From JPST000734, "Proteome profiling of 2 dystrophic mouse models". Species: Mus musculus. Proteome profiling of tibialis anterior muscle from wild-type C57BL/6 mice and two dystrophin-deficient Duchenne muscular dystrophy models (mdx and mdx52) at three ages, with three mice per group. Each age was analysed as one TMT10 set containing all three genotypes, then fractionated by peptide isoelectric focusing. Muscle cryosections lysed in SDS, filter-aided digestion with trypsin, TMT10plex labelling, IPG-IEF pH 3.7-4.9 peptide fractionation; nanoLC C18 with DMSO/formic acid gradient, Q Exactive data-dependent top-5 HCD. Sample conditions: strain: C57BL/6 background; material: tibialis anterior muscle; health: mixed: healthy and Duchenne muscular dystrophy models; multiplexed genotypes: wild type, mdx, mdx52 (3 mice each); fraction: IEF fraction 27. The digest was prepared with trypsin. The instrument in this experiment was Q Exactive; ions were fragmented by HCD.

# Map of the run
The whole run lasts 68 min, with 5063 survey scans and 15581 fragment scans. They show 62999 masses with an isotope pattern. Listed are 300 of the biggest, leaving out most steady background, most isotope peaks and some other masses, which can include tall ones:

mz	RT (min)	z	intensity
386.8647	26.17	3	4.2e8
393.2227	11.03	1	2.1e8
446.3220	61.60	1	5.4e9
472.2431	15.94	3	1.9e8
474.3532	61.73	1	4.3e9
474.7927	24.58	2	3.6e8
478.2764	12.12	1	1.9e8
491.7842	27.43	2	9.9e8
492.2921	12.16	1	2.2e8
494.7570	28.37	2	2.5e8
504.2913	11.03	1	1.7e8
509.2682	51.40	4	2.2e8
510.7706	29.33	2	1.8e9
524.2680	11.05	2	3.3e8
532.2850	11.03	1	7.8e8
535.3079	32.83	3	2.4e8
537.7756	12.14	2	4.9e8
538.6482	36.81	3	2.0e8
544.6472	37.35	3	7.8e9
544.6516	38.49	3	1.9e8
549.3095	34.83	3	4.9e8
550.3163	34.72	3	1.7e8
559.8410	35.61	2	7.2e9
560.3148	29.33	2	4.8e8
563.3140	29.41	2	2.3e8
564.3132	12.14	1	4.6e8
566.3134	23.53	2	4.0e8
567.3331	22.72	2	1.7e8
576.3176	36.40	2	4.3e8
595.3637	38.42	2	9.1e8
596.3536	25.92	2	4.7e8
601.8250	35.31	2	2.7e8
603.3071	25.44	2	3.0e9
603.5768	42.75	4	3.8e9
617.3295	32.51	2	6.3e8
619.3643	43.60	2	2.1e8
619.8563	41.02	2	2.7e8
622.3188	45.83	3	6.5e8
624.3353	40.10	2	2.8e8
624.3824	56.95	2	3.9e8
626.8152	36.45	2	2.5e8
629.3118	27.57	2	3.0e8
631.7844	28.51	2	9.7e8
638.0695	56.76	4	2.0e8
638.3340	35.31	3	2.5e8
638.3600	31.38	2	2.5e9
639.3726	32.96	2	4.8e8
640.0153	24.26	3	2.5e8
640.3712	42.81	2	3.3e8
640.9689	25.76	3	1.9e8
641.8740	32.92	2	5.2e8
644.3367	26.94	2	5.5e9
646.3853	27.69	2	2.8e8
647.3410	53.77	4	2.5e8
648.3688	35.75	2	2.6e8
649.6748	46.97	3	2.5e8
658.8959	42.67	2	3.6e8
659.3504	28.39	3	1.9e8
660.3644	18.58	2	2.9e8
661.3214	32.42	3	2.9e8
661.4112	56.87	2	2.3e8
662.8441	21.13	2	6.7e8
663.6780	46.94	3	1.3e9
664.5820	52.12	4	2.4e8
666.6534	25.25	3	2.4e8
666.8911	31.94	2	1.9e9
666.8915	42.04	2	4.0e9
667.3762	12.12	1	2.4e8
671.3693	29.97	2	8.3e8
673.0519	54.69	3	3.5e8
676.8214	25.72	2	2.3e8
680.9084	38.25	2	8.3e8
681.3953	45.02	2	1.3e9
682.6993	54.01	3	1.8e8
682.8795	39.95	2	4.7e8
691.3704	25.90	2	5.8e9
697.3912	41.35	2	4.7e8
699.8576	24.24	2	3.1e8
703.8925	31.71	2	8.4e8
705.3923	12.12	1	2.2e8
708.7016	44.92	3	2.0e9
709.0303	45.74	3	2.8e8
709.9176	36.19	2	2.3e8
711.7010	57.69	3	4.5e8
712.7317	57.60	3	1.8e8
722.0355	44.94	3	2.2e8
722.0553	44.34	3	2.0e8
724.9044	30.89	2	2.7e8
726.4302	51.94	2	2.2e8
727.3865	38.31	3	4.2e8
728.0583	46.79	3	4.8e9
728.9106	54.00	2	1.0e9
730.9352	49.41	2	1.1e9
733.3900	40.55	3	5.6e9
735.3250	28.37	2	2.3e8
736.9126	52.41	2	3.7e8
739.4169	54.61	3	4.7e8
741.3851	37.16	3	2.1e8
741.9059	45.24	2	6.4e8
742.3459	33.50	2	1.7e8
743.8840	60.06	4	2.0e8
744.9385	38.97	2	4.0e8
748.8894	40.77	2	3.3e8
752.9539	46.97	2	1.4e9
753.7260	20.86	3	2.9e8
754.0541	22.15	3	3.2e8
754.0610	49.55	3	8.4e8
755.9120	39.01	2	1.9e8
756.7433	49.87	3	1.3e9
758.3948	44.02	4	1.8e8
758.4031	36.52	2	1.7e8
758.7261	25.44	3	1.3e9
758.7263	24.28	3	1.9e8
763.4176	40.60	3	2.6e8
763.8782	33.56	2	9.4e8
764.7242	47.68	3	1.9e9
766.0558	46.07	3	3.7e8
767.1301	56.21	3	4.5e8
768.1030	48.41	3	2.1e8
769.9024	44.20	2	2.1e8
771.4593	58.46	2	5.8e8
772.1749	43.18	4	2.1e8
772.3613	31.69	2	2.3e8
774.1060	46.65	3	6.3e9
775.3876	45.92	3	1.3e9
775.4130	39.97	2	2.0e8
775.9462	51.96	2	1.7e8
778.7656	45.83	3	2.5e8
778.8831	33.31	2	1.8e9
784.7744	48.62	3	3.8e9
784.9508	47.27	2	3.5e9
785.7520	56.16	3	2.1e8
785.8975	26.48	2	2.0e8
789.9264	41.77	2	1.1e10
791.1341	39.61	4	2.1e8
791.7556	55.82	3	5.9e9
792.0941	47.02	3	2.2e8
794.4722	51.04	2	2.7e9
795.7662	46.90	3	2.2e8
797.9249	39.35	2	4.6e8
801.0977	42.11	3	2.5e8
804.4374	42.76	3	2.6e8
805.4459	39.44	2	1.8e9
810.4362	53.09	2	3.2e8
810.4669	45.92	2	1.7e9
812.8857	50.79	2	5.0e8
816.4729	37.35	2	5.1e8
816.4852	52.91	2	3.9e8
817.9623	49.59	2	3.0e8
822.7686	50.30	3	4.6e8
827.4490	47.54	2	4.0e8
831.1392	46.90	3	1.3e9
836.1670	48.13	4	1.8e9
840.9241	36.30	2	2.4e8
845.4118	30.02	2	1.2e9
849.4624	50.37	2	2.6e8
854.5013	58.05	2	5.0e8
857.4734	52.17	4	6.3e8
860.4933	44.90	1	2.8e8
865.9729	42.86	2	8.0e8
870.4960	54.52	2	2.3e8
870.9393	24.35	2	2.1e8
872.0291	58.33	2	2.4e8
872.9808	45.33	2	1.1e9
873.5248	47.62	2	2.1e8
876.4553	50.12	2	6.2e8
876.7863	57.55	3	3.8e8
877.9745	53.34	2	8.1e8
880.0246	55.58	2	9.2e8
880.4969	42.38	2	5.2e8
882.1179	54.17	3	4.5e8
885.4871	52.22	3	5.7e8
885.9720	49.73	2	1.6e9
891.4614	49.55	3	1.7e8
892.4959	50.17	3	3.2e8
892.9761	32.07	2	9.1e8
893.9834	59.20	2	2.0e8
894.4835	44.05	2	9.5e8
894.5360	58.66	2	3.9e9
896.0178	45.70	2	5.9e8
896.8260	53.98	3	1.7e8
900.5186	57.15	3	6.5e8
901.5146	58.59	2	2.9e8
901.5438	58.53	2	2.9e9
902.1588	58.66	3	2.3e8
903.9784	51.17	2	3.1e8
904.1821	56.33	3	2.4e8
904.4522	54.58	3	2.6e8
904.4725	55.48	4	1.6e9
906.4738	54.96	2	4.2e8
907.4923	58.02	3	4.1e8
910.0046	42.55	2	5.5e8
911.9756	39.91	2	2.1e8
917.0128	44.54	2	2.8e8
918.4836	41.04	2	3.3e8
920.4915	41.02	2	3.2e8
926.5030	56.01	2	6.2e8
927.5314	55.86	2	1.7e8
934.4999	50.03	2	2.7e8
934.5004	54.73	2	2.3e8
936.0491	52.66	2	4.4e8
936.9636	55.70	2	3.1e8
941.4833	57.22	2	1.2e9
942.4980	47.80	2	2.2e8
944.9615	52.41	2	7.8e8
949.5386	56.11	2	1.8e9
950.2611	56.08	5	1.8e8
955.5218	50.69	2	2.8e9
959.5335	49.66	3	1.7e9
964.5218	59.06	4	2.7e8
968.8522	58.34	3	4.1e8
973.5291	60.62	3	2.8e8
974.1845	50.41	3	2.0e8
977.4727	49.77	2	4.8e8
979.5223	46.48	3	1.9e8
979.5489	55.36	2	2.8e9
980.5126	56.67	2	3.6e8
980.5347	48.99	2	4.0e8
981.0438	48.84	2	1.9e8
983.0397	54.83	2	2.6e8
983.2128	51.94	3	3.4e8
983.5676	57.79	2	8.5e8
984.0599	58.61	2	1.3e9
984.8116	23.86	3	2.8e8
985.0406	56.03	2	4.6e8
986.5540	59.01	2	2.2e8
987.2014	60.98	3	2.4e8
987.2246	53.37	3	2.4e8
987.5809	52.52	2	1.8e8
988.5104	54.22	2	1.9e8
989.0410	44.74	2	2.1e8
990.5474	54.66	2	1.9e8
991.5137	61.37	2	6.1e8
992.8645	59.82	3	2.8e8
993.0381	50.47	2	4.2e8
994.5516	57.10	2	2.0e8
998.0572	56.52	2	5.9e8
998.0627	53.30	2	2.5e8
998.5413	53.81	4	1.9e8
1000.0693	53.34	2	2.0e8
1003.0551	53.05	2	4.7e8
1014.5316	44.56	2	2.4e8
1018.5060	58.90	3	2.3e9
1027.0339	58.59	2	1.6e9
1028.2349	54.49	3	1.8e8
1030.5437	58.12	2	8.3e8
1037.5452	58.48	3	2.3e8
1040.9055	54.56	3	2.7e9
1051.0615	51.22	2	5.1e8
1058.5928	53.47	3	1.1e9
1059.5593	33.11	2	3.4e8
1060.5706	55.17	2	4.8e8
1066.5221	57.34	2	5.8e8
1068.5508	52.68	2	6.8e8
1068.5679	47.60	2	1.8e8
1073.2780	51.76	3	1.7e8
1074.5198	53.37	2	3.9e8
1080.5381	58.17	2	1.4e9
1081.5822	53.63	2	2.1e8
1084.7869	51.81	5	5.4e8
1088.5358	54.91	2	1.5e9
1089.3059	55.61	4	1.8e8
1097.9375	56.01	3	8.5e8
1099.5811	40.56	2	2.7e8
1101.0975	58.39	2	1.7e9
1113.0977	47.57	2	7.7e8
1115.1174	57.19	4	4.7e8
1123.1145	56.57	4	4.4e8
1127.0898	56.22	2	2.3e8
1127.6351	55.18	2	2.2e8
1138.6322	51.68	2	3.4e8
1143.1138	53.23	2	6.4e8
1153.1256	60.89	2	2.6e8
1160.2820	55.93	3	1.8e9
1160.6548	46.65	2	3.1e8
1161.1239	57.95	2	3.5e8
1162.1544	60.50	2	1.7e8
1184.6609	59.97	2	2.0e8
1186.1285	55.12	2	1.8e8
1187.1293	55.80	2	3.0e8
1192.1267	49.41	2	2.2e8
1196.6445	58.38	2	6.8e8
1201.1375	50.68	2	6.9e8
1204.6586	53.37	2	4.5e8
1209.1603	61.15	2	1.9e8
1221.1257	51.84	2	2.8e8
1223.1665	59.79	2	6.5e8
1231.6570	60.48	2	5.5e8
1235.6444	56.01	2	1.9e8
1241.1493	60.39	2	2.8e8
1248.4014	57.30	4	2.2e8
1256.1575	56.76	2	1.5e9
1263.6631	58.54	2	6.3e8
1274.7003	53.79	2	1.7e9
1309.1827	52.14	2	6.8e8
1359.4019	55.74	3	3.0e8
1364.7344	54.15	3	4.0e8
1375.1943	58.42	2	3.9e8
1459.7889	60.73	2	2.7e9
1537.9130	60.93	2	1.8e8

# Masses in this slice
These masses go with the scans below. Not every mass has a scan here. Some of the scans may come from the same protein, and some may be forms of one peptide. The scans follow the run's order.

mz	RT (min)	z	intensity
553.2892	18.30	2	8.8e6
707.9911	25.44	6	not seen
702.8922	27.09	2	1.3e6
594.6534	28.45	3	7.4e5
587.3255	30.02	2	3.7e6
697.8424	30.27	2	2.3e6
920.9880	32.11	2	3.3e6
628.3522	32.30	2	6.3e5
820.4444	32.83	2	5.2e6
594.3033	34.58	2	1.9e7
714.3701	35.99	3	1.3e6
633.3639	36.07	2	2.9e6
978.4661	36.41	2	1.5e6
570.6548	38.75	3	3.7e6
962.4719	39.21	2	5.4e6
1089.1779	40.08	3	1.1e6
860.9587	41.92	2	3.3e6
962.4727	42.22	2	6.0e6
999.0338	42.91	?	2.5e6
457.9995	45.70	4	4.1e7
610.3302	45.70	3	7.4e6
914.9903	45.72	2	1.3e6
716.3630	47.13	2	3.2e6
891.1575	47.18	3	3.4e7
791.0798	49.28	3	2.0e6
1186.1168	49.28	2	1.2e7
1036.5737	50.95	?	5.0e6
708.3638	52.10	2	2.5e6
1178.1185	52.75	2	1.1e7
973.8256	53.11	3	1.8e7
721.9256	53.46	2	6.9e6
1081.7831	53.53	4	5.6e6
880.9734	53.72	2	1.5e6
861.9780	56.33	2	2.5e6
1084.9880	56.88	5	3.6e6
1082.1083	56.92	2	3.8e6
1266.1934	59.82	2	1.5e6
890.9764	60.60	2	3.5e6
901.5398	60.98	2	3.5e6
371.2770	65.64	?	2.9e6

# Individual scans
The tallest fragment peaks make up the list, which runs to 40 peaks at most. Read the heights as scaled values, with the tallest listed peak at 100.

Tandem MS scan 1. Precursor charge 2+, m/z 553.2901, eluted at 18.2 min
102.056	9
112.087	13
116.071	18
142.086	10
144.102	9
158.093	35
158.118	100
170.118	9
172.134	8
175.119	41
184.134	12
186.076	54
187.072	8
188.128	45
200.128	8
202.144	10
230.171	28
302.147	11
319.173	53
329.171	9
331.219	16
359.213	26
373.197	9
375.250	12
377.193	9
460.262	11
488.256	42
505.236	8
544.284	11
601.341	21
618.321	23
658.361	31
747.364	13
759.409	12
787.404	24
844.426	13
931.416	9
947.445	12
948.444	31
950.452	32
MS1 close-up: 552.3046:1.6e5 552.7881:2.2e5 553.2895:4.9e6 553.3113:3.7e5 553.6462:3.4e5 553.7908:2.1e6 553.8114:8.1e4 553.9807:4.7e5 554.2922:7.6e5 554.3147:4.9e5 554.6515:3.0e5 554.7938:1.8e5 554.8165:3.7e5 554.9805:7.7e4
Ion assignments: {"y1": 175.12, "y3": 319.17, "y5": 505.24, "y6": 618.32, "y7": 747.36, "b1": 359.21, "b2": 488.26, "b3": 601.34, "b4": 658.36, "b5": 787.40, "b6": 844.43, "y1-NH3": 158.09, "y3-NH3": 302.15, "a1": 331.22, "a2": 460.26, "a5": 759.41, "parent-H2O++": 544.28, "internal GE": 187.07, "imm. E": 102.06, "imm. R-NH3": 112.09, "intact tag": 230.17}
Peptide: (tmt)-EELGEGSR
Estimated confidence: very high

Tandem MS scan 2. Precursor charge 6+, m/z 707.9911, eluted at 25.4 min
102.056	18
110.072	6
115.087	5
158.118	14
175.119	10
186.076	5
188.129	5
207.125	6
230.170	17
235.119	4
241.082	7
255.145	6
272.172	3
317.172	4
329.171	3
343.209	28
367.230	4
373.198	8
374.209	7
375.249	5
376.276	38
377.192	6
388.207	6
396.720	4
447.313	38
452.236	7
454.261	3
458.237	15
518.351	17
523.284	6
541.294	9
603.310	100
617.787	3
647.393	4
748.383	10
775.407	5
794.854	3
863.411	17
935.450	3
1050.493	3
Ion assignments: {"y1": 376.28, "y2": 447.31, "y3": 518.35, "y4": 647.39, "b1": 367.23, "b2": 454.26, "b3": 541.29, "b5": 775.41, "b5++": 388.21, "b6++": 452.24, "b9++": 617.79, "b3-H2O": 523.28, "imm. E": 102.06, "imm. H": 110.07, "intact tag": 230.17}
Peptide: (tmt)-HSSPHQSEDEEEPRDGPLGEDSERYDEEEEAAK(tmt) selected as M+1
Estimated confidence: high

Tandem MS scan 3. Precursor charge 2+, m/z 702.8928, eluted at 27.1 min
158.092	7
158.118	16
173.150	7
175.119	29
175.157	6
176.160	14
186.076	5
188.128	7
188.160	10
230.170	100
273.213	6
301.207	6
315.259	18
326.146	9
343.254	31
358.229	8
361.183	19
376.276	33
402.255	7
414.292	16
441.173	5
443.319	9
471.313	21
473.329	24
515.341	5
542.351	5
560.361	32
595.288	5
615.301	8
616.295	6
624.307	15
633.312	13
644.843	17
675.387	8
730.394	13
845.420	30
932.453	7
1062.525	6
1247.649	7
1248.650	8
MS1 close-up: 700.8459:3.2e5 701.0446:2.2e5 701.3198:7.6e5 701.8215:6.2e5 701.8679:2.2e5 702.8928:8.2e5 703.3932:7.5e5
Ion assignments: {"y1": 376.28, "y2": 473.33, "y3": 560.36, "y4": 675.39, "y9": 1062.53, "b1": 343.25, "b2": 414.29, "b3": 471.31, "b6": 730.39, "b7": 845.42, "b8": 932.45, "y3-H2O": 542.35, "a1": 315.26, "a3": 443.32, "intact tag": 230.17}
Peptide: (tmt)-LAGSGDDSPK(tmt)
Estimated confidence: very high

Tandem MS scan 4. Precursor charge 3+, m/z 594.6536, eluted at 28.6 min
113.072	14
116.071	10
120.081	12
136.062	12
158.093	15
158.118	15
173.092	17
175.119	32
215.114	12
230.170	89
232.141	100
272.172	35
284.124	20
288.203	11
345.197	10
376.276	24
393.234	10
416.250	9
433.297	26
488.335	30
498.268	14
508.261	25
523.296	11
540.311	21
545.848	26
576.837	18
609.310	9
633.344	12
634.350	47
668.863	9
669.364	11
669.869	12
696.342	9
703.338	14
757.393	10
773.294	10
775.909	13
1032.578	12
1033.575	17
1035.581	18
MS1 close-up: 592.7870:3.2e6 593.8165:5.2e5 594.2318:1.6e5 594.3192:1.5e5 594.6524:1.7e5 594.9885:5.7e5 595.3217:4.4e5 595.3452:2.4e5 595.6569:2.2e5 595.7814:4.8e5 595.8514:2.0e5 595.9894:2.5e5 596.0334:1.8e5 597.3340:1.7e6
Ion assignments: {"y1": 175.12, "y2": 232.14, "y7": 703.34, "b1": 393.23, "b2": 508.26, "b5++": 540.31, "b7++": 633.34, "b8++": 668.86, "b10++": 775.91, "y1-NH3": 158.09, "y2-NH3": 215.11, "intact tag": 230.17, "b8++ iso1": 669.36, "b8++ iso2": 669.87}
Peptide: (tmt)-YDVK(tmt)DGEAVDGR
Estimated confidence: very high

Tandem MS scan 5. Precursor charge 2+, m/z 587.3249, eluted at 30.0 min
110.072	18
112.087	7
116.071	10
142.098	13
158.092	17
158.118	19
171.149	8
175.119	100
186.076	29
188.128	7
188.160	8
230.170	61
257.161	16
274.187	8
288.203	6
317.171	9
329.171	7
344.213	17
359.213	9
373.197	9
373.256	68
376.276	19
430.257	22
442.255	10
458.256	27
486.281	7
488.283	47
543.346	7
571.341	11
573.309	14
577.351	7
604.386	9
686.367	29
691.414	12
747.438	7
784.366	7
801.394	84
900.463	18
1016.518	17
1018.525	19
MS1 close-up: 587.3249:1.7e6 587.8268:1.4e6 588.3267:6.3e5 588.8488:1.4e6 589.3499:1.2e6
Ion assignments: {"y1": 175.12, "y2": 274.19, "y3": 373.26, "y4": 488.28, "b1": 344.21, "b2": 458.26, "b3": 571.34, "b4": 686.37, "b5": 801.39, "b6": 900.46, "y1-NH3": 158.09, "y2-NH3": 257.16, "b5-NH3": 784.37, "a2": 430.26, "a3": 543.35, "imm. R-NH3": 112.09, "intact tag": 230.17}
Peptide: (tmt)-NNIDDVVR
Estimated confidence: very high

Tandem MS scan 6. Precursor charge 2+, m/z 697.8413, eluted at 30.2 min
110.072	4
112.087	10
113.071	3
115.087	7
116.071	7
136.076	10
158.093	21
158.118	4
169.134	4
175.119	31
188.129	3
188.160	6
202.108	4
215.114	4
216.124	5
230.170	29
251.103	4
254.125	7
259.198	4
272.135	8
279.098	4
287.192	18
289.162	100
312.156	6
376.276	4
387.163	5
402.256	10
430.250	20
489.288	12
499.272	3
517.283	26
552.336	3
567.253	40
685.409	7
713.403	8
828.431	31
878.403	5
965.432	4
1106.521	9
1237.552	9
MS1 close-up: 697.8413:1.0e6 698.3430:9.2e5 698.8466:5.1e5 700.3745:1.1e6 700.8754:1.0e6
Ion assignments: {"y1": 175.12, "y3": 289.16, "y5": 567.25, "y8": 878.40, "y9": 965.43, "b1": 287.19, "b2": 430.25, "b3": 517.28, "b5": 713.40, "b6": 828.43, "b8": 1106.52, "y1-NH3": 158.09, "y2-NH3": 215.11, "y3-NH3": 272.14, "y4-NH3": 387.16, "b3-H2O": 499.27, "a1": 259.20, "a2": 402.26, "a3": 489.29, "a5": 685.41, "internal DY-CO": 251.10, "internal DY": 279.10, "internal PVD": 312.16, "imm. R-NH3": 112.09, "imm. Y": 136.08, "intact tag": 230.17}
Peptide: (tmt)-GE(me)SPVDYDGGR
Estimated confidence: high

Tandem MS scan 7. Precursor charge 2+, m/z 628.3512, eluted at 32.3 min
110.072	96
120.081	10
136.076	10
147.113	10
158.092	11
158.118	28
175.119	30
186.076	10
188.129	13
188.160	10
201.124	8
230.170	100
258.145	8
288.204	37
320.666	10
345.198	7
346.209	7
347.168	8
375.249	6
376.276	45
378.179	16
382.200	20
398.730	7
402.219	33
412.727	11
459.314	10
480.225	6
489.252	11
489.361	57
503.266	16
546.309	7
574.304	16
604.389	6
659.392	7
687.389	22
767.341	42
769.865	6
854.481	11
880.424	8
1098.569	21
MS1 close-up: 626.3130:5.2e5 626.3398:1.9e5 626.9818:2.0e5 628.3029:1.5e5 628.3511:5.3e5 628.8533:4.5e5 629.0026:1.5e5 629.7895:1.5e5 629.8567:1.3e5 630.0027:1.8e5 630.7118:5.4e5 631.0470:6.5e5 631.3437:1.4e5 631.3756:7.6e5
Ion assignments: {"y1": 376.28, "y2": 489.36, "y3": 604.39, "y5": 854.48, "b2": 402.22, "b3": 489.25, "b5": 767.34, "b6": 880.42, "imm. Y": 136.08, "intact tag": 230.17}
Peptide: (tmt)-GDSYDLK(tmt)
Estimated confidence: very high

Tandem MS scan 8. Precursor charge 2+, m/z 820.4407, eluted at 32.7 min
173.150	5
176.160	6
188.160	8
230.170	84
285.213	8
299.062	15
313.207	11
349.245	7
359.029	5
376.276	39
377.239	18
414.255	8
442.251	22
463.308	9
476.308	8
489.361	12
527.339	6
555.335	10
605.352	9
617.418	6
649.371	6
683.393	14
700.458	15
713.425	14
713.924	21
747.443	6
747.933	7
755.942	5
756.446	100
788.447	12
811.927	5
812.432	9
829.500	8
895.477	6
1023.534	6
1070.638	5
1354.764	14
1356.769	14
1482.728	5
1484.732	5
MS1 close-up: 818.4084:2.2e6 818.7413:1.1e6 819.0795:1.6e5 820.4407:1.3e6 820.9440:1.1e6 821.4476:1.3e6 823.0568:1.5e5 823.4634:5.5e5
Ion assignments: {"y1": 376.28, "y2": 463.31, "y4": 649.37, "b1": 377.24, "b2": 476.31, "b3": 605.35, "a1": 349.25, "parent-NH3++": 811.93, "intact tag": 230.17, "parent-NH3++ iso1": 812.43}
Peptide: (tmt)-FVEQEEGESK(tmt)
Estimated confidence: high

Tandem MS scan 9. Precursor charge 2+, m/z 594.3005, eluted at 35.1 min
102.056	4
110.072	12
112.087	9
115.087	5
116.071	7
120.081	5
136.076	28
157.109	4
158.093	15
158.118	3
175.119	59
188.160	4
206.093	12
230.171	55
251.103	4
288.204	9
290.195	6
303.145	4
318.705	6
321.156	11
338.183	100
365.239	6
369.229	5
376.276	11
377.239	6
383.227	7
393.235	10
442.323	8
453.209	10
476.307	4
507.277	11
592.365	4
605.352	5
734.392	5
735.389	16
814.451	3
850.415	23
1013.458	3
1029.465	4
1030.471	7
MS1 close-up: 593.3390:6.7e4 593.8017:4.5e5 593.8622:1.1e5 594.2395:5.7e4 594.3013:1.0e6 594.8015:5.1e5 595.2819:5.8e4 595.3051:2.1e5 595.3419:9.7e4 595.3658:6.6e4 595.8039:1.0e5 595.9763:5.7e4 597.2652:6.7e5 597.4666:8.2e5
Ion assignments: {"y1": 175.12, "y2": 338.18, "y3": 453.21, "b1": 393.24, "b2": 507.28, "b4": 735.39, "b5": 850.42, "y1-H2O": 157.11, "y1-NH3": 158.09, "y2-NH3": 321.16, "a1": 365.24, "a3": 592.37, "imm. R-NH3": 112.09, "imm. Y": 136.08, "intact tag": 230.17}
Peptide: (tmt)-YNLDDYR
Estimated confidence: very high

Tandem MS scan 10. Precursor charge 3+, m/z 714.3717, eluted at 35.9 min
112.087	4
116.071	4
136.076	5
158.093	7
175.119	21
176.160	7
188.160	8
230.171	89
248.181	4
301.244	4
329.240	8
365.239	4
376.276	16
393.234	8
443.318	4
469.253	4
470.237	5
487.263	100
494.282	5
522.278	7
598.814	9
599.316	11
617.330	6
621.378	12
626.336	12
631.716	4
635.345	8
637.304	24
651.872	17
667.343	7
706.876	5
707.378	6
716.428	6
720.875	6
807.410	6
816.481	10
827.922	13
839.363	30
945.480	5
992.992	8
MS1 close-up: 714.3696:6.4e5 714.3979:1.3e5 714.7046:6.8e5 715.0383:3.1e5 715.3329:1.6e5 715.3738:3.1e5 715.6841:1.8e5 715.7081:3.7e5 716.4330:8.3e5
Ion assignments: {"y1": 175.12, "y5": 487.26, "y9": 945.48, "y10++": 651.87, "b1": 393.23, "b2": 522.28, "b3": 637.30, "b5": 839.36, "b6++": 598.81, "b8++": 720.88, "b10++": 827.92, "y1-NH3": 158.09, "y5-H2O": 469.25, "y5-NH3": 470.24, "a1": 365.24, "a2": 494.28, "imm. R-NH3": 112.09, "imm. Y": 136.08, "intact tag": 230.17, "b6++ iso1": 599.32}
Peptide: (tmt)-YEDSDK(tmt)PFVDGPASR
Estimated confidence: very high

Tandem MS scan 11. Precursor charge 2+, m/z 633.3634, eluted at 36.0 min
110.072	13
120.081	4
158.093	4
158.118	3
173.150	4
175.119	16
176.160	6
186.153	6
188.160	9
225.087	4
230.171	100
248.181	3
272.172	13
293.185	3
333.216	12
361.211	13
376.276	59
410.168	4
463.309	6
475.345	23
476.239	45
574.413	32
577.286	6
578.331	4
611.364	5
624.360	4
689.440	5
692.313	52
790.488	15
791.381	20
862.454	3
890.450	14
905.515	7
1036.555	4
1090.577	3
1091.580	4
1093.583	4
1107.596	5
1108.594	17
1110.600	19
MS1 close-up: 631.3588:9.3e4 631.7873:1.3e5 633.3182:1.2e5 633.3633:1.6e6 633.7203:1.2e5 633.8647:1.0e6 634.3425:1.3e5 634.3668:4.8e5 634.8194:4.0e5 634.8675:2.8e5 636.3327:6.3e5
Ion assignments: {"y1": 376.28, "y2": 475.35, "y3": 574.41, "y4": 689.44, "y5": 790.49, "y6": 905.52, "b1": 361.21, "b2": 476.24, "b3": 577.29, "b4": 692.31, "b5": 791.38, "b6": 890.45, "a1": 333.22, "a6": 862.45, "parent-H2O++": 624.36, "intact tag": 230.17}
Peptide: (tmt)-MDTDVVK(tmt)
Estimated confidence: very high

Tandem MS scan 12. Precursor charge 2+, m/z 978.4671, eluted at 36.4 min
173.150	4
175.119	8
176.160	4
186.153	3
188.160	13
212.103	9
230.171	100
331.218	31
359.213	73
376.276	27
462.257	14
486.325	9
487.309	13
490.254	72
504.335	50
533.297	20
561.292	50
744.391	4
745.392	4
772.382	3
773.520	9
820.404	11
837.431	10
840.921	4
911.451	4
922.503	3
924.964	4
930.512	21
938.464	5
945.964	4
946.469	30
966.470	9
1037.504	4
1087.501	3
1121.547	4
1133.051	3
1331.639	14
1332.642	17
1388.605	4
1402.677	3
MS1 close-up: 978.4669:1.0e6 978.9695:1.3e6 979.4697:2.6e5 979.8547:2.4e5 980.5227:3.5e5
Ion assignments: {"y1": 376.28, "y2": 504.34, "y4": 837.43, "y5": 966.47, "y6": 1037.50, "b1": 359.21, "b2": 490.25, "b3": 561.29, "b5": 772.38, "y2-H2O": 486.33, "y2-NH3": 487.31, "y4-NH3": 820.40, "y9-CH4SO": 1331.64, "y10-CH4SO": 1402.68, "b10-CH4SO": 1388.61, "a1": 331.22, "a2": 462.26, "a3": 533.30, "a5": 744.39, "parent-CH4SO++": 946.47, "internal PN": 212.10, "intact tag": 230.17, "y9-CH4SO iso1": 1332.64}
Peptide: (tmt)-EMAPNM(ox)AEW(diox)DQK(tmt)
Estimated confidence: high

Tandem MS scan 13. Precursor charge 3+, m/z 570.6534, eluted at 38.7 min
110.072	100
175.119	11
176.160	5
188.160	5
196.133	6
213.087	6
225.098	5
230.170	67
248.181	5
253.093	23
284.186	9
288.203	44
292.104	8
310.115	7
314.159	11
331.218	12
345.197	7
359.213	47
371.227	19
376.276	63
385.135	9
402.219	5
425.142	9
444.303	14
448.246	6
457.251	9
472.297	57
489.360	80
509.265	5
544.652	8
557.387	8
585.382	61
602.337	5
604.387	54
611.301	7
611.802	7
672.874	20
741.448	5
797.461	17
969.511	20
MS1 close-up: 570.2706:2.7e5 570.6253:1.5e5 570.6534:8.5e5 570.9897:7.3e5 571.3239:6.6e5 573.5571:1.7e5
Ion assignments: {"y1": 376.28, "y2": 489.36, "y3": 604.39, "y4": 741.45, "y4++": 371.23, "y6++": 457.25, "b1": 359.21, "b2": 472.30, "b3": 585.38, "b5": 797.46, "b7": 969.51, "b9++": 611.30, "y6-H2O++": 448.25, "a1": 331.22, "a2": 444.30, "a3": 557.39, "internal PD": 213.09, "internal DH-CO": 225.10, "internal DH": 253.09, "internal GDH": 310.12, "internal PDGD": 385.14, "internal DGDH": 425.14, "imm. H": 110.07, "intact tag": 230.17, "b9++ iso1": 611.80}
Peptide: (tmt)-EILPDGDHDLK(tmt)
Estimated confidence: very high

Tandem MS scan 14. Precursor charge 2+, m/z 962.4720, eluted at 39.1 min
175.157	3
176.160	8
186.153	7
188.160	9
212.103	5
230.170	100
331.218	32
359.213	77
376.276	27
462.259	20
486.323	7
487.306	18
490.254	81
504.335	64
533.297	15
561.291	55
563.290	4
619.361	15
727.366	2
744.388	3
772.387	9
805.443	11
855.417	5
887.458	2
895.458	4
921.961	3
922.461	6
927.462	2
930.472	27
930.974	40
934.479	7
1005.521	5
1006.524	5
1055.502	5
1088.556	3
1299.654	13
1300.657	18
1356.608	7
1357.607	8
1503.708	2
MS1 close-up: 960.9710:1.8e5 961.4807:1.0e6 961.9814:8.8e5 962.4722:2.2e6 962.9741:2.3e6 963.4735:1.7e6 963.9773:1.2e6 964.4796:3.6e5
Compared with scan 12, this peptide measures about 31.99 Da lighter. The peaks in common include scan 12's b1, b2, b3, b5, y1 and y2. Moved by the same mass: that scan's y4 to 805.44, y5 to 934.48, y6 to 1005.52.
Ion assignments: {"y1": 376.28, "y2": 504.34, "y3": 619.36, "y4": 805.44, "y5": 934.48, "y6": 1005.52, "b1": 359.21, "b2": 490.25, "b3": 561.29, "b5": 772.39, "y2-H2O": 486.32, "y2-NH3": 487.31, "y7-CH4SO": 1088.56, "y9-CH4SO": 1299.65, "b8-CH4SO": 1055.50, "b10-CH4SO": 1356.61, "a1": 331.22, "a2": 462.26, "a3": 533.30, "a5": 744.39, "parent-CH4SO++": 930.47, "internal PN": 212.10, "intact tag": 230.17, "parent-CH4SO++ iso1": 930.97, "y6 iso1": 1006.52, "y9-CH4SO iso1": 1300.66, "b10-CH4SO iso1": 1357.61}
Peptide: (tmt)-EMAPNM(ox)AEWDQK(tmt)
Estimated confidence: very high

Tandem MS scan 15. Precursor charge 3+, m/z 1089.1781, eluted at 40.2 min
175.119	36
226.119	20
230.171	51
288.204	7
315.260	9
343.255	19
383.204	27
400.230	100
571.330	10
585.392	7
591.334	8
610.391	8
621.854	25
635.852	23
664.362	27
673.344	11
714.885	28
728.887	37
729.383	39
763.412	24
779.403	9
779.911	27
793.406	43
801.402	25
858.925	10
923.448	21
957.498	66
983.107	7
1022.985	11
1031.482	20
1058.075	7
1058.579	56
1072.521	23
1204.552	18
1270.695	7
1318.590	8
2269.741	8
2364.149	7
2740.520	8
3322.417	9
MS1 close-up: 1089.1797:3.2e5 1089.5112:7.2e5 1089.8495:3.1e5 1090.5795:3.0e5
Ion assignments: {"y1": 175.12, "y3": 400.23, "y5": 673.34, "y6": 801.40, "y8": 957.50, "y9": 1072.52, "y11": 1318.59, "b1": 343.26, "b8++": 571.33, "b9": 1270.70, "b9++": 635.85, "b10++": 664.36, "b11++": 728.89, "b12++": 793.41, "b13++": 858.93, "b14++": 923.45, "b16++": 1031.48, "y3-NH3": 383.20, "b3-NH3": 610.39, "a1": 315.26, "internal PQ": 226.12, "intact tag": 230.17, "b11++ iso1": 729.38}
Peptide: (tmt)-IQRPSTTQEGEEMETDMDGVQC(cam)IPQR selected as M+1
Estimated confidence: very high

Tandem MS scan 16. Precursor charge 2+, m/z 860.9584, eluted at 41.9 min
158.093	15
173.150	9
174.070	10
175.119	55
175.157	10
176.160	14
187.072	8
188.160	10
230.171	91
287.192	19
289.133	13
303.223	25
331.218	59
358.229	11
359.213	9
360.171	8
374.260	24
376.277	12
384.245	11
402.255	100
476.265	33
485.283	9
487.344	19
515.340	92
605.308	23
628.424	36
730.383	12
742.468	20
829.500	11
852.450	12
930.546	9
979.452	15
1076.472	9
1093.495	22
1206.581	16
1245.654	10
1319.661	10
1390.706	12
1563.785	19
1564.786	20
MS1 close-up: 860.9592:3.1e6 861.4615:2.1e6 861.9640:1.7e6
Ion assignments: {"y1": 175.12, "y4": 476.27, "y5": 605.31, "y9": 979.45, "y10": 1093.50, "y11": 1206.58, "y12": 1319.66, "y13": 1390.71, "b1": 331.22, "b2": 402.26, "b3": 515.34, "b4": 628.42, "b5": 742.47, "b6": 829.50, "b7": 930.55, "b10": 1245.65, "y1-NH3": 158.09, "y2-NH3": 289.13, "y3-NH3": 360.17, "y10-NH3": 1076.47, "b2-H2O": 384.25, "a1": 303.22, "a2": 374.26, "a3": 487.34, "parent-NH3++": 852.45, "internal GE": 187.07, "intact tag": 230.17}
Peptide: (tmt)-TALINSTGEEVAMR
Estimated confidence: very high

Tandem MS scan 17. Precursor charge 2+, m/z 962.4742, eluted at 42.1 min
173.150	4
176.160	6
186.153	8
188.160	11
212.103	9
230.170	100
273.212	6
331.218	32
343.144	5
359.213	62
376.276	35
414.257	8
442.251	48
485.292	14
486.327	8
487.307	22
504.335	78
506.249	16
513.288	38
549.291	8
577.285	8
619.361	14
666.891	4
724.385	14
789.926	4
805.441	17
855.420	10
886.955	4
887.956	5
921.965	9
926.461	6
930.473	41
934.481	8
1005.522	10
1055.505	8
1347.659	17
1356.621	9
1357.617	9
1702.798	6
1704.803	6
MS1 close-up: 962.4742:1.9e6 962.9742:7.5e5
The same precursor as scan 14, but 3 min later. A modification may sit on another residue here, which would move the fragments between the two sites. Shared peaks include that scan's b1, y1, y2, y3, y4, y5 and y6.
Ion assignments: {"y1": 376.28, "y2": 504.34, "y3": 619.36, "y4": 805.44, "y5": 934.48, "y6": 1005.52, "y9": 1347.66, "b1": 359.21, "b2": 506.25, "b3": 577.29, "y2-H2O": 486.33, "y2-NH3": 487.31, "b2-CH4SO": 442.25, "b3-CH4SO": 513.29, "b5-CH4SO": 724.39, "b6-CH4SO": 855.42, "b7-CH4SO": 926.46, "b8-CH4SO": 1055.51, "a1": 331.22, "a3": 549.29, "parent-CH4SO++": 930.47, "internal PN": 212.10, "internal PNM": 343.14, "intact tag": 230.17}
Peptide: (tmt)-EM(ox)APNMAEWDQK(tmt)
Estimated confidence: very high

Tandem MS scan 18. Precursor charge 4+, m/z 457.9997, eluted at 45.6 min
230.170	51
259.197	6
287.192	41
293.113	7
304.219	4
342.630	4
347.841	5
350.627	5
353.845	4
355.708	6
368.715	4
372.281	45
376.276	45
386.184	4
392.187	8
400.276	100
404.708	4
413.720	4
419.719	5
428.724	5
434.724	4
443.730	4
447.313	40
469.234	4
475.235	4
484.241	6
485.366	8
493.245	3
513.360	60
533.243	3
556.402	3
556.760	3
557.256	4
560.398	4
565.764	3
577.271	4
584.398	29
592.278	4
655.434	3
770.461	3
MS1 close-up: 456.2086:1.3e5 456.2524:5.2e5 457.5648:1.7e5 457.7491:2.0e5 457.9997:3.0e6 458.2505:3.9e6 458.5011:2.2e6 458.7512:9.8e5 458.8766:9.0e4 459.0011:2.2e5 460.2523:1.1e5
Ion assignments: {"y1": 376.28, "y2": 447.31, "y3": 560.40, "b1": 287.19, "b2": 400.28, "b3": 513.36, "b4": 584.40, "b5": 655.43, "b6": 770.46, "a1": 259.20, "a2": 372.28, "a3": 485.37, "a4": 556.40, "intact tag": 230.17}
Peptide: (tmt)-GILAADESTGSIAK(tmt) and a calcium ion in place of two protons (+37.947 Da), position not fixed by the fragments
Estimated confidence: high

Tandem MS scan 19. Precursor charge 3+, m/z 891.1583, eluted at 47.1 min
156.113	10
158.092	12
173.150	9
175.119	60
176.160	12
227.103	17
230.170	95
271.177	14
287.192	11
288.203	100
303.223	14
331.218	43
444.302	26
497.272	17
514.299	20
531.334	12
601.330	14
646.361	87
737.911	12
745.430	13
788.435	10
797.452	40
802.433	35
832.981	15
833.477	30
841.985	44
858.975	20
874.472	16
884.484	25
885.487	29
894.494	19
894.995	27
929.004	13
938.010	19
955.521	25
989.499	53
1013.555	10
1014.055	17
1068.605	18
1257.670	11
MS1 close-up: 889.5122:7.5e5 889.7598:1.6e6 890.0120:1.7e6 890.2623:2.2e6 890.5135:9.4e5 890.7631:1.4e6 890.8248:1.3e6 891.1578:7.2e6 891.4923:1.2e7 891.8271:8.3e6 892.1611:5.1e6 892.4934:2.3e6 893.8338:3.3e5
Ion assignments: {"y1": 175.12, "y2": 288.20, "y4": 514.30, "y5": 601.33, "y7": 797.45, "y8": 884.48, "y9": 955.52, "y10": 1068.61, "y13++": 841.99, "y16++": 1013.56, "b1": 331.22, "b2": 444.30, "b3": 531.33, "b4": 646.36, "b5": 745.43, "b6": 874.47, "b7": 989.50, "b9++": 737.91, "b10++": 802.43, "b11++": 858.98, "b12++": 894.49, "b13++": 938.01, "y1-NH3": 158.09, "y2-NH3": 271.18, "y4-NH3": 497.27, "y13-H2O++": 832.98, "y13-NH3++": 833.48, "b13-H2O++": 929.00, "a1": 303.22, "parent-NH3+++": 885.49, "internal PE": 227.10, "intact tag": 230.17, "b12++ iso1": 895.00, "y16++ iso1": 1014.06}
Peptide: (tmt)-TLSDVEDQK(tmt)ELASPVSPELR
Estimated confidence: very high

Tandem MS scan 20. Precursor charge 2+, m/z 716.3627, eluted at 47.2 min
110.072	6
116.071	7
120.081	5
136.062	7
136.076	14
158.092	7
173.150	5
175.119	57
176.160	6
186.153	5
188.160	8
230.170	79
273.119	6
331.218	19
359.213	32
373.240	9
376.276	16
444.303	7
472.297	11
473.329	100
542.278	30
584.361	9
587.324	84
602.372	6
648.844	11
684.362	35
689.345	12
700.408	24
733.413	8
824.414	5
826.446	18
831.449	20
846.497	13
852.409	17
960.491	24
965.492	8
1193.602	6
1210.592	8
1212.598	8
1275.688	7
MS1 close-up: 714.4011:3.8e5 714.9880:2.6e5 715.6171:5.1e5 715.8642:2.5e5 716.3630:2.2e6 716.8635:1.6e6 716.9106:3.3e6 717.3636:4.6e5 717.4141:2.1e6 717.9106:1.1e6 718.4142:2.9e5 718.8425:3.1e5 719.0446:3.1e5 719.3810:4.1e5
Ion assignments: {"y1": 175.12, "y6": 826.45, "y1-NH3": 158.09, "y2-NH3": 273.12, "b3-CH4SO": 542.28, "b4-CH4SO": 689.35, "b5-CH4SO": 852.41, "b6-CH4SO": 965.49, "b8-CH4SO": 1193.60, "parent-CH4SO++": 684.36, "imm. F": 120.08, "imm. Y": 136.08, "intact tag": 230.17}
Peptide: (tmt)-M(ox)NDFYILDR
Estimated confidence: high
Likely also present: (tmt)-ELDIMEPK(tmt) (2+, m/z 716.91): y1 376.28, b2 472.30, y2 473.33, b3 587.32, y3 602.37, b4 700.41, y4 733.41, b5 831.45, y5 846.50, b6 960.49

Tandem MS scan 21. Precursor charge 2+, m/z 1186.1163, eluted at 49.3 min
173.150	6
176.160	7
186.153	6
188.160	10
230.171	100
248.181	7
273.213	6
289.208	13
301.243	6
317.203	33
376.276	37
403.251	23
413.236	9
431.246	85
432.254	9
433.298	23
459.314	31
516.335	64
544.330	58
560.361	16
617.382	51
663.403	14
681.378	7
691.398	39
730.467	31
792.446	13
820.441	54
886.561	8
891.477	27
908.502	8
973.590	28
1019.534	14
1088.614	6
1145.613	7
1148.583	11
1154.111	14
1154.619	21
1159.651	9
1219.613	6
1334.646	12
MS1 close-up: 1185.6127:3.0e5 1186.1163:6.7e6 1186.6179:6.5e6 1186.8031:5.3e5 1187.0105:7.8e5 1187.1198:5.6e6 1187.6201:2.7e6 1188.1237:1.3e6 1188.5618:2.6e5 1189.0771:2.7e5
Ion assignments: {"y1": 376.28, "y4": 681.38, "b1": 317.20, "b2": 431.25, "b3": 544.33, "b4": 691.40, "b5": 820.44, "b6": 891.48, "b7": 1019.53, "b8": 1148.58, "b9": 1219.61, "b10": 1334.65, "y2-CH4SO": 459.31, "y3-CH4SO": 560.36, "y4-CH4SO": 617.38, "y5-CH4SO": 730.47, "y7-CH4SO": 886.56, "y8-CH4SO": 973.59, "y9-CH4SO": 1088.61, "y10-CH4SO": 1159.65, "b2-H2O": 413.24, "a1": 289.21, "a2": 403.25, "a3": 516.34, "a4": 663.40, "a5": 792.45, "parent-CH4SO++": 1154.11, "intact tag": 230.17, "parent-CH4SO++ iso1": 1154.62}
Peptide: (tmt)-SNIFEAQEADSGVLGTM(ox)K(tmt)
Estimated confidence: very high

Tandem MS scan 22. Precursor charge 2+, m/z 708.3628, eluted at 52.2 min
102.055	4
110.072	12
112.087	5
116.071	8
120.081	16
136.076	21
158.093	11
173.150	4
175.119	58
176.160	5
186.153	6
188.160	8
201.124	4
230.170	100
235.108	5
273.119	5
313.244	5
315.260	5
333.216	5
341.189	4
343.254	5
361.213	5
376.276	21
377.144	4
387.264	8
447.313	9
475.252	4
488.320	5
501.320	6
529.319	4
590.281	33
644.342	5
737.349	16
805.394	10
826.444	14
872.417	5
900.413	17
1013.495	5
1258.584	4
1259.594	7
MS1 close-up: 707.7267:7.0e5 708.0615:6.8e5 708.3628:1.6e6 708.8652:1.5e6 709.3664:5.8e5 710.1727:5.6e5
Ion assignments: {"y1": 175.12, "y6": 826.44, "b1": 361.21, "b2": 475.25, "b3": 590.28, "b4": 737.35, "b5": 900.41, "b6": 1013.50, "y1-NH3": 158.09, "y2-NH3": 273.12, "a1": 333.22, "a5": 872.42, "internal NDF": 377.14, "imm. R-NH3": 112.09, "imm. F": 120.08, "imm. Y": 136.08, "intact tag": 230.17}
Peptide: (tmt)-MNDFYILDR
Estimated confidence: very high

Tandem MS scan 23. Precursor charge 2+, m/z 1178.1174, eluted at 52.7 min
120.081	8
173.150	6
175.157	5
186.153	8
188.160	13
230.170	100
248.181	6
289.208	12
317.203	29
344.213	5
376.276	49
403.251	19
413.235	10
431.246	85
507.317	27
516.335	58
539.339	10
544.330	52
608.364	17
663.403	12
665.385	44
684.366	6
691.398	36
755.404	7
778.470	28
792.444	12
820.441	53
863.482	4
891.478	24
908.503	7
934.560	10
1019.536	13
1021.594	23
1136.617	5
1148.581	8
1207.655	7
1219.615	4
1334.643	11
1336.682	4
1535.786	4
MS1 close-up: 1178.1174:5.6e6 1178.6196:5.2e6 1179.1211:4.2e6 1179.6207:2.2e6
Against scan 21, this peptide measures about 16.00 Da lighter. Recurring here: scan 21's b4, b5, b6, b7, b8, b9, b10 and y1. Moved by the same mass: that scan's y4 to 665.39.
Ion assignments: {"y1": 376.28, "y2": 507.32, "y3": 608.36, "y4": 665.39, "y5": 778.47, "y7": 934.56, "y8": 1021.59, "y9": 1136.62, "y10": 1207.66, "y13": 1535.79, "b1": 317.20, "b2": 431.25, "b3": 544.33, "b4": 691.40, "b5": 820.44, "b6": 891.48, "b7": 1019.54, "b8": 1148.58, "b9": 1219.62, "b10": 1334.64, "b2-H2O": 413.24, "a1": 289.21, "a2": 403.25, "a3": 516.34, "a4": 663.40, "a5": 792.44, "a6": 863.48, "imm. F": 120.08, "intact tag": 230.17}
Peptide: (tmt)-SNIFEAQEADSGVLGTMK(tmt)
Estimated confidence: very high

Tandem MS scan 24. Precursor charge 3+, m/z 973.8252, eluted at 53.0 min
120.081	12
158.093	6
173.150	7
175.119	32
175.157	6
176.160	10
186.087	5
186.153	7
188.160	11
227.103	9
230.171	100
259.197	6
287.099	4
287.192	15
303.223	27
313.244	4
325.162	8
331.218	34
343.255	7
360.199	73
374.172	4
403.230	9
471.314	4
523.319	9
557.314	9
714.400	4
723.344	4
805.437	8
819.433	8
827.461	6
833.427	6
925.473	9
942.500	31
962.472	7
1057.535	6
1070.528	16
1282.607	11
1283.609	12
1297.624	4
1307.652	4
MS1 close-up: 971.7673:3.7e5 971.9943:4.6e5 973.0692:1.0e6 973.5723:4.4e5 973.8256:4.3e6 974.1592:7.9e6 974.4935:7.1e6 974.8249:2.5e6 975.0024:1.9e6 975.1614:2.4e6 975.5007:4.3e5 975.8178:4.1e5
Ion assignments: {"y1": 175.12, "y3": 360.20, "y6": 723.34, "y9": 1070.53, "y11": 1282.61, "b1": 331.22, "b3": 557.31, "b5": 833.43, "b6": 962.47, "b10++": 819.43, "b12++": 925.47, "y1-NH3": 158.09, "a1": 303.22, "internal GQ": 186.09, "internal PE": 227.10, "internal PEF": 374.17, "imm. F": 120.08, "intact tag": 230.17, "y11 iso1": 1283.61}
Peptide: (tmt)-TPEFEEFNGK(tmt)PDSLFFTDGQR
Estimated confidence: high

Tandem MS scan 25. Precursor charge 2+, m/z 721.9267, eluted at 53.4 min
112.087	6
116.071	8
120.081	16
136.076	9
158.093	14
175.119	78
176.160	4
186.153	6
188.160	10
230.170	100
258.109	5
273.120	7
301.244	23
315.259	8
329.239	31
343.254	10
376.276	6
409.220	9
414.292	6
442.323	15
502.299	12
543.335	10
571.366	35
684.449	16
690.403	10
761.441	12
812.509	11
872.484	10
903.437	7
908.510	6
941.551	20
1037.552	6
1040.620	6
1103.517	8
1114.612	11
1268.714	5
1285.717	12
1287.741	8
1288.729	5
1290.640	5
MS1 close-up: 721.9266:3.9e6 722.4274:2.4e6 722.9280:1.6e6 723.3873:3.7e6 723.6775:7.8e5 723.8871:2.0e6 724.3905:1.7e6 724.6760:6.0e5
Ion assignments: {"y1": 175.12, "y4": 502.30, "y7": 872.48, "y9": 1114.61, "b1": 329.24, "b2": 442.32, "b3": 571.37, "b4": 684.45, "b5": 812.51, "b6": 941.55, "b7": 1040.62, "y1-NH3": 158.09, "y2-NH3": 273.12, "a1": 301.24, "internal QE": 258.11, "imm. R-NH3": 112.09, "intact tag": 230.17}
Peptide: (tmt)-VLELQEVIDR
Estimated confidence: very high

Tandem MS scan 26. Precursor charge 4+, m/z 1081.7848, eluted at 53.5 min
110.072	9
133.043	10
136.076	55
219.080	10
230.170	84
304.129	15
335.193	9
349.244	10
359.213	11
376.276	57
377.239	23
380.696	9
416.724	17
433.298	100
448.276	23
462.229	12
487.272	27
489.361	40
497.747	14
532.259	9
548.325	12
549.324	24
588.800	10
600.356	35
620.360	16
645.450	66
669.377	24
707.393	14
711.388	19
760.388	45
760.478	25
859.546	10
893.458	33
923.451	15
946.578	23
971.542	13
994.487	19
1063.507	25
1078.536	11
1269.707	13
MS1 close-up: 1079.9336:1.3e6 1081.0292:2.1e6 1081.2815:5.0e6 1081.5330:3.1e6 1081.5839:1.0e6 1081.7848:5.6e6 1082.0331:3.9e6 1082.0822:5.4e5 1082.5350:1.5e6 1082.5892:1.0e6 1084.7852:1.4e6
Ion assignments: {"y1": 376.28, "y2": 489.36, "y4": 645.45, "y5": 760.48, "y6": 859.55, "y7": 946.58, "b1": 359.21, "b3": 487.27, "b4": 600.36, "b5": 760.39, "b6": 923.45, "b7": 994.49, "b8-H2O": 1063.51, "internal AM(ox)": 219.08, "imm. H": 110.07, "imm. C(cam)": 133.04, "imm. Y": 136.08, "intact tag": 230.17}
Peptide: (tmt)-EAGIC(cam)YASIAM(ox)ATDYDC(cam)WK(tmt)EHEEAVSVDGVLK(tmt) selected as M+3
Estimated confidence: moderate
Alternative assignments: (tmt)-EAGIC(cam)YASIAMATDYDC(cam)W(ox)K(tmt)EHEEAVSVDGVLK(tmt) selected as M+3, very low

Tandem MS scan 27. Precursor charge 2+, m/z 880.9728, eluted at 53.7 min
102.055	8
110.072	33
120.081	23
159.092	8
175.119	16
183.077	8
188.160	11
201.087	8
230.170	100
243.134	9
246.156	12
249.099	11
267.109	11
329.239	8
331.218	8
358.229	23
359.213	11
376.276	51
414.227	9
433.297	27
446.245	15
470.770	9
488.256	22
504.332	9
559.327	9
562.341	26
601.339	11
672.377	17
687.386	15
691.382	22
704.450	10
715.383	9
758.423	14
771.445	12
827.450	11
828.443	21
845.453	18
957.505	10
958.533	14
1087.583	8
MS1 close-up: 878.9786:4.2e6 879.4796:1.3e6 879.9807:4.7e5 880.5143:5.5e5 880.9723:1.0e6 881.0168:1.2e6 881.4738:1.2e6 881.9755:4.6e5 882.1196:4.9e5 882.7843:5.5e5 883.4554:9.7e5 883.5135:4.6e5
Ion assignments: {"y1": 175.12, "y2": 246.16, "b1": 359.21, "b2": 488.26, "b3": 601.34, "b4": 672.38, "b5": 771.45, "a1": 331.22, "imm. E": 102.06, "imm. W": 159.09, "intact tag": 230.17}
Peptide: (tmt)-EEIAVWTNLTEAR
Estimated confidence: high

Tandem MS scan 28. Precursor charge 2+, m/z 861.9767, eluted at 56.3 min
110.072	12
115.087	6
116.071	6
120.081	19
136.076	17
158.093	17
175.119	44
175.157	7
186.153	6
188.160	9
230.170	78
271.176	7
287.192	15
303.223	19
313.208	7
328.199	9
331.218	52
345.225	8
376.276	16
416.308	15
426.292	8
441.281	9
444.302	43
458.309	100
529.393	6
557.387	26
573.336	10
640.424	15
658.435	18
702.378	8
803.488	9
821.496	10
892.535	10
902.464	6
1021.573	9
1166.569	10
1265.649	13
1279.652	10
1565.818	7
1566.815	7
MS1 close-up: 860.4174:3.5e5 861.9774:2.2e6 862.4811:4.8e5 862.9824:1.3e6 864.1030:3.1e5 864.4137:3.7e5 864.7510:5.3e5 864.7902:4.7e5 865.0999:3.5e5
Ion assignments: {"y1": 175.12, "y3": 345.23, "y4": 458.31, "y5": 573.34, "y6": 702.38, "y8": 902.46, "y10": 1166.57, "y11": 1279.65, "b1": 331.22, "b2": 444.30, "b3": 557.39, "b4": 658.44, "b5": 821.50, "b6": 892.54, "b7": 1021.57, "b9": 1265.65, "y1-NH3": 158.09, "y2-NH3": 271.18, "y3-NH3": 328.20, "y4-NH3": 441.28, "b2-H2O": 426.29, "b4-H2O": 640.42, "b5-H2O": 803.49, "a1": 303.22, "a2": 416.31, "a3": 529.39, "imm. Y": 136.08, "intact tag": 230.17}
Peptide: (tmt)-TILTYAEEDIGLR
Estimated confidence: very high

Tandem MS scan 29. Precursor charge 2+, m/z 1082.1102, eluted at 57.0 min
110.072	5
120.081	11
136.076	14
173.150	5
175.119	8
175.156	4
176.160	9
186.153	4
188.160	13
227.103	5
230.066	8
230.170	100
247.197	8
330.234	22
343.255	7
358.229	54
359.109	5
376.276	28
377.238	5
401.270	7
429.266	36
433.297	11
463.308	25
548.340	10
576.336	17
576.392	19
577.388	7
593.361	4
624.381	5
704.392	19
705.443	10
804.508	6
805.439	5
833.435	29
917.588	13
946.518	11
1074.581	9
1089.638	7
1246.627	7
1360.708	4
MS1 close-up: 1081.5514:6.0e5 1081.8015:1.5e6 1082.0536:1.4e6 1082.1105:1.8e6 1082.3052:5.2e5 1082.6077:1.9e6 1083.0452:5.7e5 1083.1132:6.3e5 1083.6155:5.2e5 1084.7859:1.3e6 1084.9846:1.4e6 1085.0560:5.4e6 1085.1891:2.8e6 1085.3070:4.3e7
Ion assignments: {"y1": 376.28, "y2": 463.31, "y3": 576.39, "y5": 804.51, "y6": 917.59, "y8": 1089.64, "b1": 358.23, "b2": 429.27, "b3": 576.34, "b4": 704.39, "b5": 833.44, "b6": 946.52, "b7": 1074.58, "b9": 1246.63, "a1": 330.23, "a2": 401.27, "a3": 548.34, "a5": 805.44, "imm. F": 120.08, "intact tag": 230.17}
Peptide: (tmt)-QAFQELQGDLVELSK(tmt)
Estimated confidence: very high

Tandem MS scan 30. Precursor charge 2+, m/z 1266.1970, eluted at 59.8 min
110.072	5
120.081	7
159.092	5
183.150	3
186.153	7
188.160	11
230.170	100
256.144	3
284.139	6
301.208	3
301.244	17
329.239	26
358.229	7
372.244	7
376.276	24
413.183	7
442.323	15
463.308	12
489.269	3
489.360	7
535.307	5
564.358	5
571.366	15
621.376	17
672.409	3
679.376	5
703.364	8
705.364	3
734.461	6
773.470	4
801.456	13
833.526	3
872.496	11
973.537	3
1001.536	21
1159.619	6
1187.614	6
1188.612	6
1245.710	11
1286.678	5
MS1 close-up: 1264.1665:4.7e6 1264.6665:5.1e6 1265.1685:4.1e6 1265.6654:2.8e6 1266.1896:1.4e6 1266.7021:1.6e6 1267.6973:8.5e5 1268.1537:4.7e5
Ion assignments: {"y1": 376.28, "y2": 463.31, "y3": 564.36, "y4": 621.38, "y5": 734.46, "y6": 833.53, "y9": 1245.71, "b1": 329.24, "b2": 442.32, "b3": 571.37, "b4": 672.41, "b5": 801.46, "b6": 872.50, "b7": 1001.54, "b8": 1187.61, "b9": 1286.68, "a1": 301.24, "a7": 973.54, "a8": 1159.62, "internal PW-CO": 256.14, "internal PW": 284.14, "internal PWE": 413.18, "imm. W": 159.09, "intact tag": 230.17, "b8 iso1": 1188.61}
Peptide: (tmt)-VLETEAEWVPWEVIGTSK(tmt)
Estimated confidence: very high

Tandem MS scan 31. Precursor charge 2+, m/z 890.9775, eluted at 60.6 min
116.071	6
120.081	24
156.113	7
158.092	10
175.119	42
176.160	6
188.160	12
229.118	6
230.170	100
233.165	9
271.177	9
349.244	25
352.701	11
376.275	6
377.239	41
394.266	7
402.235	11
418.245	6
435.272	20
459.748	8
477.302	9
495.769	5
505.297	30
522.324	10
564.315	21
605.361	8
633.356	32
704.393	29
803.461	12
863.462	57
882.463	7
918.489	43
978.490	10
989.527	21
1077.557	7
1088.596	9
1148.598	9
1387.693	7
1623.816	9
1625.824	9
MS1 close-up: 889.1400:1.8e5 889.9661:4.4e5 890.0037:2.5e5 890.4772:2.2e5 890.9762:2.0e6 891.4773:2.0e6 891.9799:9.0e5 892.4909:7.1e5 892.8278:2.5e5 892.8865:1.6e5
Ion assignments: {"y1": 175.12, "y3": 435.27, "y4": 564.32, "y7": 863.46, "y8": 978.49, "y9": 1077.56, "y10": 1148.60, "b1": 377.24, "b2": 505.30, "b3": 633.36, "b4": 704.39, "b5": 803.46, "b6": 918.49, "b7": 989.53, "b8": 1088.60, "y1-NH3": 158.09, "y2-NH3": 271.18, "y3-NH3": 418.25, "y12-NH3": 1387.69, "a1": 349.24, "a2": 477.30, "a3": 605.36, "parent-NH3++": 882.46, "internal VE": 229.12, "imm. F": 120.08, "intact tag": 230.17}
Peptide: (tmt)-FQQAVDAVEEFLR
Estimated confidence: very high

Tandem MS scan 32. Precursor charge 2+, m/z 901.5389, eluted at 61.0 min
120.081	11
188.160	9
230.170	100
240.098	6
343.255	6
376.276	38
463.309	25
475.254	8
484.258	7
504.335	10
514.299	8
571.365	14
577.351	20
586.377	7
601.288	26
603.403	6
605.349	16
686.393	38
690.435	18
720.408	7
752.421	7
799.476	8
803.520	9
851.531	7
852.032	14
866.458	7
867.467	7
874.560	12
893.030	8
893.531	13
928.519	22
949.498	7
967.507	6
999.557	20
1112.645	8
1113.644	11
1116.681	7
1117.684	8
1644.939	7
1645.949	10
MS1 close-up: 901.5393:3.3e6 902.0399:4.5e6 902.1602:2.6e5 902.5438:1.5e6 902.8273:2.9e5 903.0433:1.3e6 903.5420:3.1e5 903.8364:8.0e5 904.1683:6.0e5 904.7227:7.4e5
Ion assignments: {"y1": 376.28, "y2": 463.31, "y3": 577.35, "y4": 690.44, "y5": 803.52, "y6": 874.56, "y8": 1116.68, "b1": 343.26, "b2": 571.37, "b3": 686.39, "b4": 799.48, "b5": 928.52, "b6": 999.56, "b7": 1112.65, "parent-NH3++": 893.03, "intact tag": 230.17, "parent-NH3++ iso1": 893.53, "b7 iso1": 1113.64, "y8 iso1": 1117.68}
Peptide: (tmt)-LK(succ)DLEALLNSK(tmt)
Estimated confidence: high

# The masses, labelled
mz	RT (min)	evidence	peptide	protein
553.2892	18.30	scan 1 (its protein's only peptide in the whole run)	(tmt)-EELGEGSR	Tmem38a (rests on one peptide)
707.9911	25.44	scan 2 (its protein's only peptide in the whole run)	(tmt)-HSSPHQSEDEEEPRDGPLGEDSERYDEEEEAAK(tmt) selected as M+1	Gys1 (rests on one peptide)
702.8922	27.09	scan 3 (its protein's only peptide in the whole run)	(tmt)-LAGSGDDSPK(tmt)	Ppp1r18 (rests on one peptide)
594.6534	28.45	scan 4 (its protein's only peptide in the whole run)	(tmt)-YDVK(tmt)DGEAVDGR	Iqgap2 (rests on one peptide)
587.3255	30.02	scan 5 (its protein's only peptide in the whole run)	(tmt)-NNIDDVVR	Pten (rests on one peptide)
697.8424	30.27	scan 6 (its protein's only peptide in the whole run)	(tmt)-GE(me)SPVDYDGGR	Pdia6 (rests on one peptide)
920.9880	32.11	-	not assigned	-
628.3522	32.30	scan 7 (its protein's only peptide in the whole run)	(tmt)-GDSYDLK(tmt)	Vav1 (rests on one peptide)
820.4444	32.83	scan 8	(tmt)-FVEQEEGESK(tmt)	Apobec2
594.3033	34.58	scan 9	(tmt)-YNLDDYR	Ubr4
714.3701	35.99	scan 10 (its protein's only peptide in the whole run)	(tmt)-YEDSDK(tmt)PFVDGPASR	Pcf11 (rests on one peptide)
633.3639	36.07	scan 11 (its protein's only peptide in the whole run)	(tmt)-MDTDVVK(tmt)	Ube2h (rests on one peptide)
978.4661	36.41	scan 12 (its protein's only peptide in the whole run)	(tmt)-EMAPNM(ox)AEW(diox)DQK(tmt)	Acad8 (rests on one peptide)
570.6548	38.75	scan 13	(tmt)-EILPDGDHDLK(tmt)	Aldoa (or a close relative)
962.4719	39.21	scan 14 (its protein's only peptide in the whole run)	(tmt)-EMAPNM(ox)AEWDQK(tmt)	Acad8 (rests on one peptide)
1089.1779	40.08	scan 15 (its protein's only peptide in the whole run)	(tmt)-IQRPSTTQEGEEMETDMDGVQC(cam)IPQR selected as M+1	Huwe1 (rests on one peptide)
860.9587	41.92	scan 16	(tmt)-TALINSTGEEVAMR	Lmna
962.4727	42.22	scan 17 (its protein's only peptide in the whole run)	(tmt)-EM(ox)APNMAEWDQK(tmt)	Acad8 (rests on one peptide)
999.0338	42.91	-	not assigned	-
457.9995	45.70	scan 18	(tmt)-GILAADESTGSIAK(tmt) and a calcium ion in place of two protons (+37.947 Da), position not fixed by the fragments	Aldoa
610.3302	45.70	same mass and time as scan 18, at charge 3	(tmt)-GILAADESTGSIAK(tmt) + a calcium ion in place of two protons (+37.947 Da) (site open)	Aldoa
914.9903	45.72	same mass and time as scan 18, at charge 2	(tmt)-GILAADESTGSIAK(tmt) and a calcium ion in place of two protons (+37.947 Da), position not fixed by the fragments	Aldoa
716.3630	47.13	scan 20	(tmt)-M(ox)NDFYILDR	Ano6
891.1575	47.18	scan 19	(tmt)-TLSDVEDQK(tmt)ELASPVSPELR	Ubr4
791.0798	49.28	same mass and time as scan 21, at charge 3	(tmt)-SNIFEAQEADSGVLGTM(ox)K(tmt)	Ehbp1l1
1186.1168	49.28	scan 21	(tmt)-SNIFEAQEADSGVLGTM(ox)K(tmt)	Ehbp1l1
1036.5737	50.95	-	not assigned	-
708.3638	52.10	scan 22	(tmt)-MNDFYILDR	Ano6
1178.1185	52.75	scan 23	(tmt)-SNIFEAQEADSGVLGTMK(tmt)	Ehbp1l1
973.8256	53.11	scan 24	(tmt)-TPEFEEFNGK(tmt)PDSLFFTDGQR	Ano6
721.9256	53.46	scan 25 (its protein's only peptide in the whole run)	(tmt)-VLELQEVIDR	Ppfia1 (rests on one peptide)
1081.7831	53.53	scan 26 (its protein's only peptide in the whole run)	(tmt)-EAGIC(cam)YASIAM(ox)ATDYDC(cam)WK(tmt)EHEEAVSVDGVLK(tmt) selected as M+3 (site uncertain)	Mtap (rests on one peptide)
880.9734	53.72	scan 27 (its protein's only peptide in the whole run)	(tmt)-EEIAVWTNLTEAR	Pitx2 (or a close relative) (rests on one peptide)
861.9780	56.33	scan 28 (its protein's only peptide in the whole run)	(tmt)-TILTYAEEDIGLR	Dock6 (rests on one peptide)
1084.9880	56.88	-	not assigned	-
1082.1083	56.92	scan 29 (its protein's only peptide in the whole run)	(tmt)-QAFQELQGDLVELSK(tmt)	Pum3 (rests on one peptide)
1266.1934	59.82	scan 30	(tmt)-VLETEAEWVPWEVIGTSK(tmt)	Ehbp1l1
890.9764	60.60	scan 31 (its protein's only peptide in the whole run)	(tmt)-FQQAVDAVEEFLR	Glyr1 (rests on one peptide)
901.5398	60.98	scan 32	(tmt)-LK(succ)DLEALLNSK(tmt)	Lmna
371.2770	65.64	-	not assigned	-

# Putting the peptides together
- Scans 9 and 19: 2 peptides of E3 ubiquitin-protein ligase UBR4 (Ubr4, A2AN08). These scans cover residues 166-185 and 4317-4323 of its 5180 residues.
- Scans 13 and 18: 2 peptides of Fructose-bisphosphate aldolase A (Aldoa, P05064). These scans cover residues 29-42 and 190-200 of its 364 residues. 1 of the peptides could also come from a close relative.
- Scans 16 and 32: 2 peptides of Prelamin-A/C (Lmna, P48678). These scans cover residues 134-144 and 528-541 of its 665 residues.
- Scans 20, 22 and 24: 2 peptides of Anoctamin-6 (Ano6, Q6P9J9). These scans cover residues 49-69 and 192-200 of its 911 residues.
- Scans 21, 23 and 30: 2 peptides of EH domain-binding protein 1-like protein 1 (Ehbp1l1, Q99MS7). These scans cover residues 558-575 and 1140-1157 of its 1716 residues.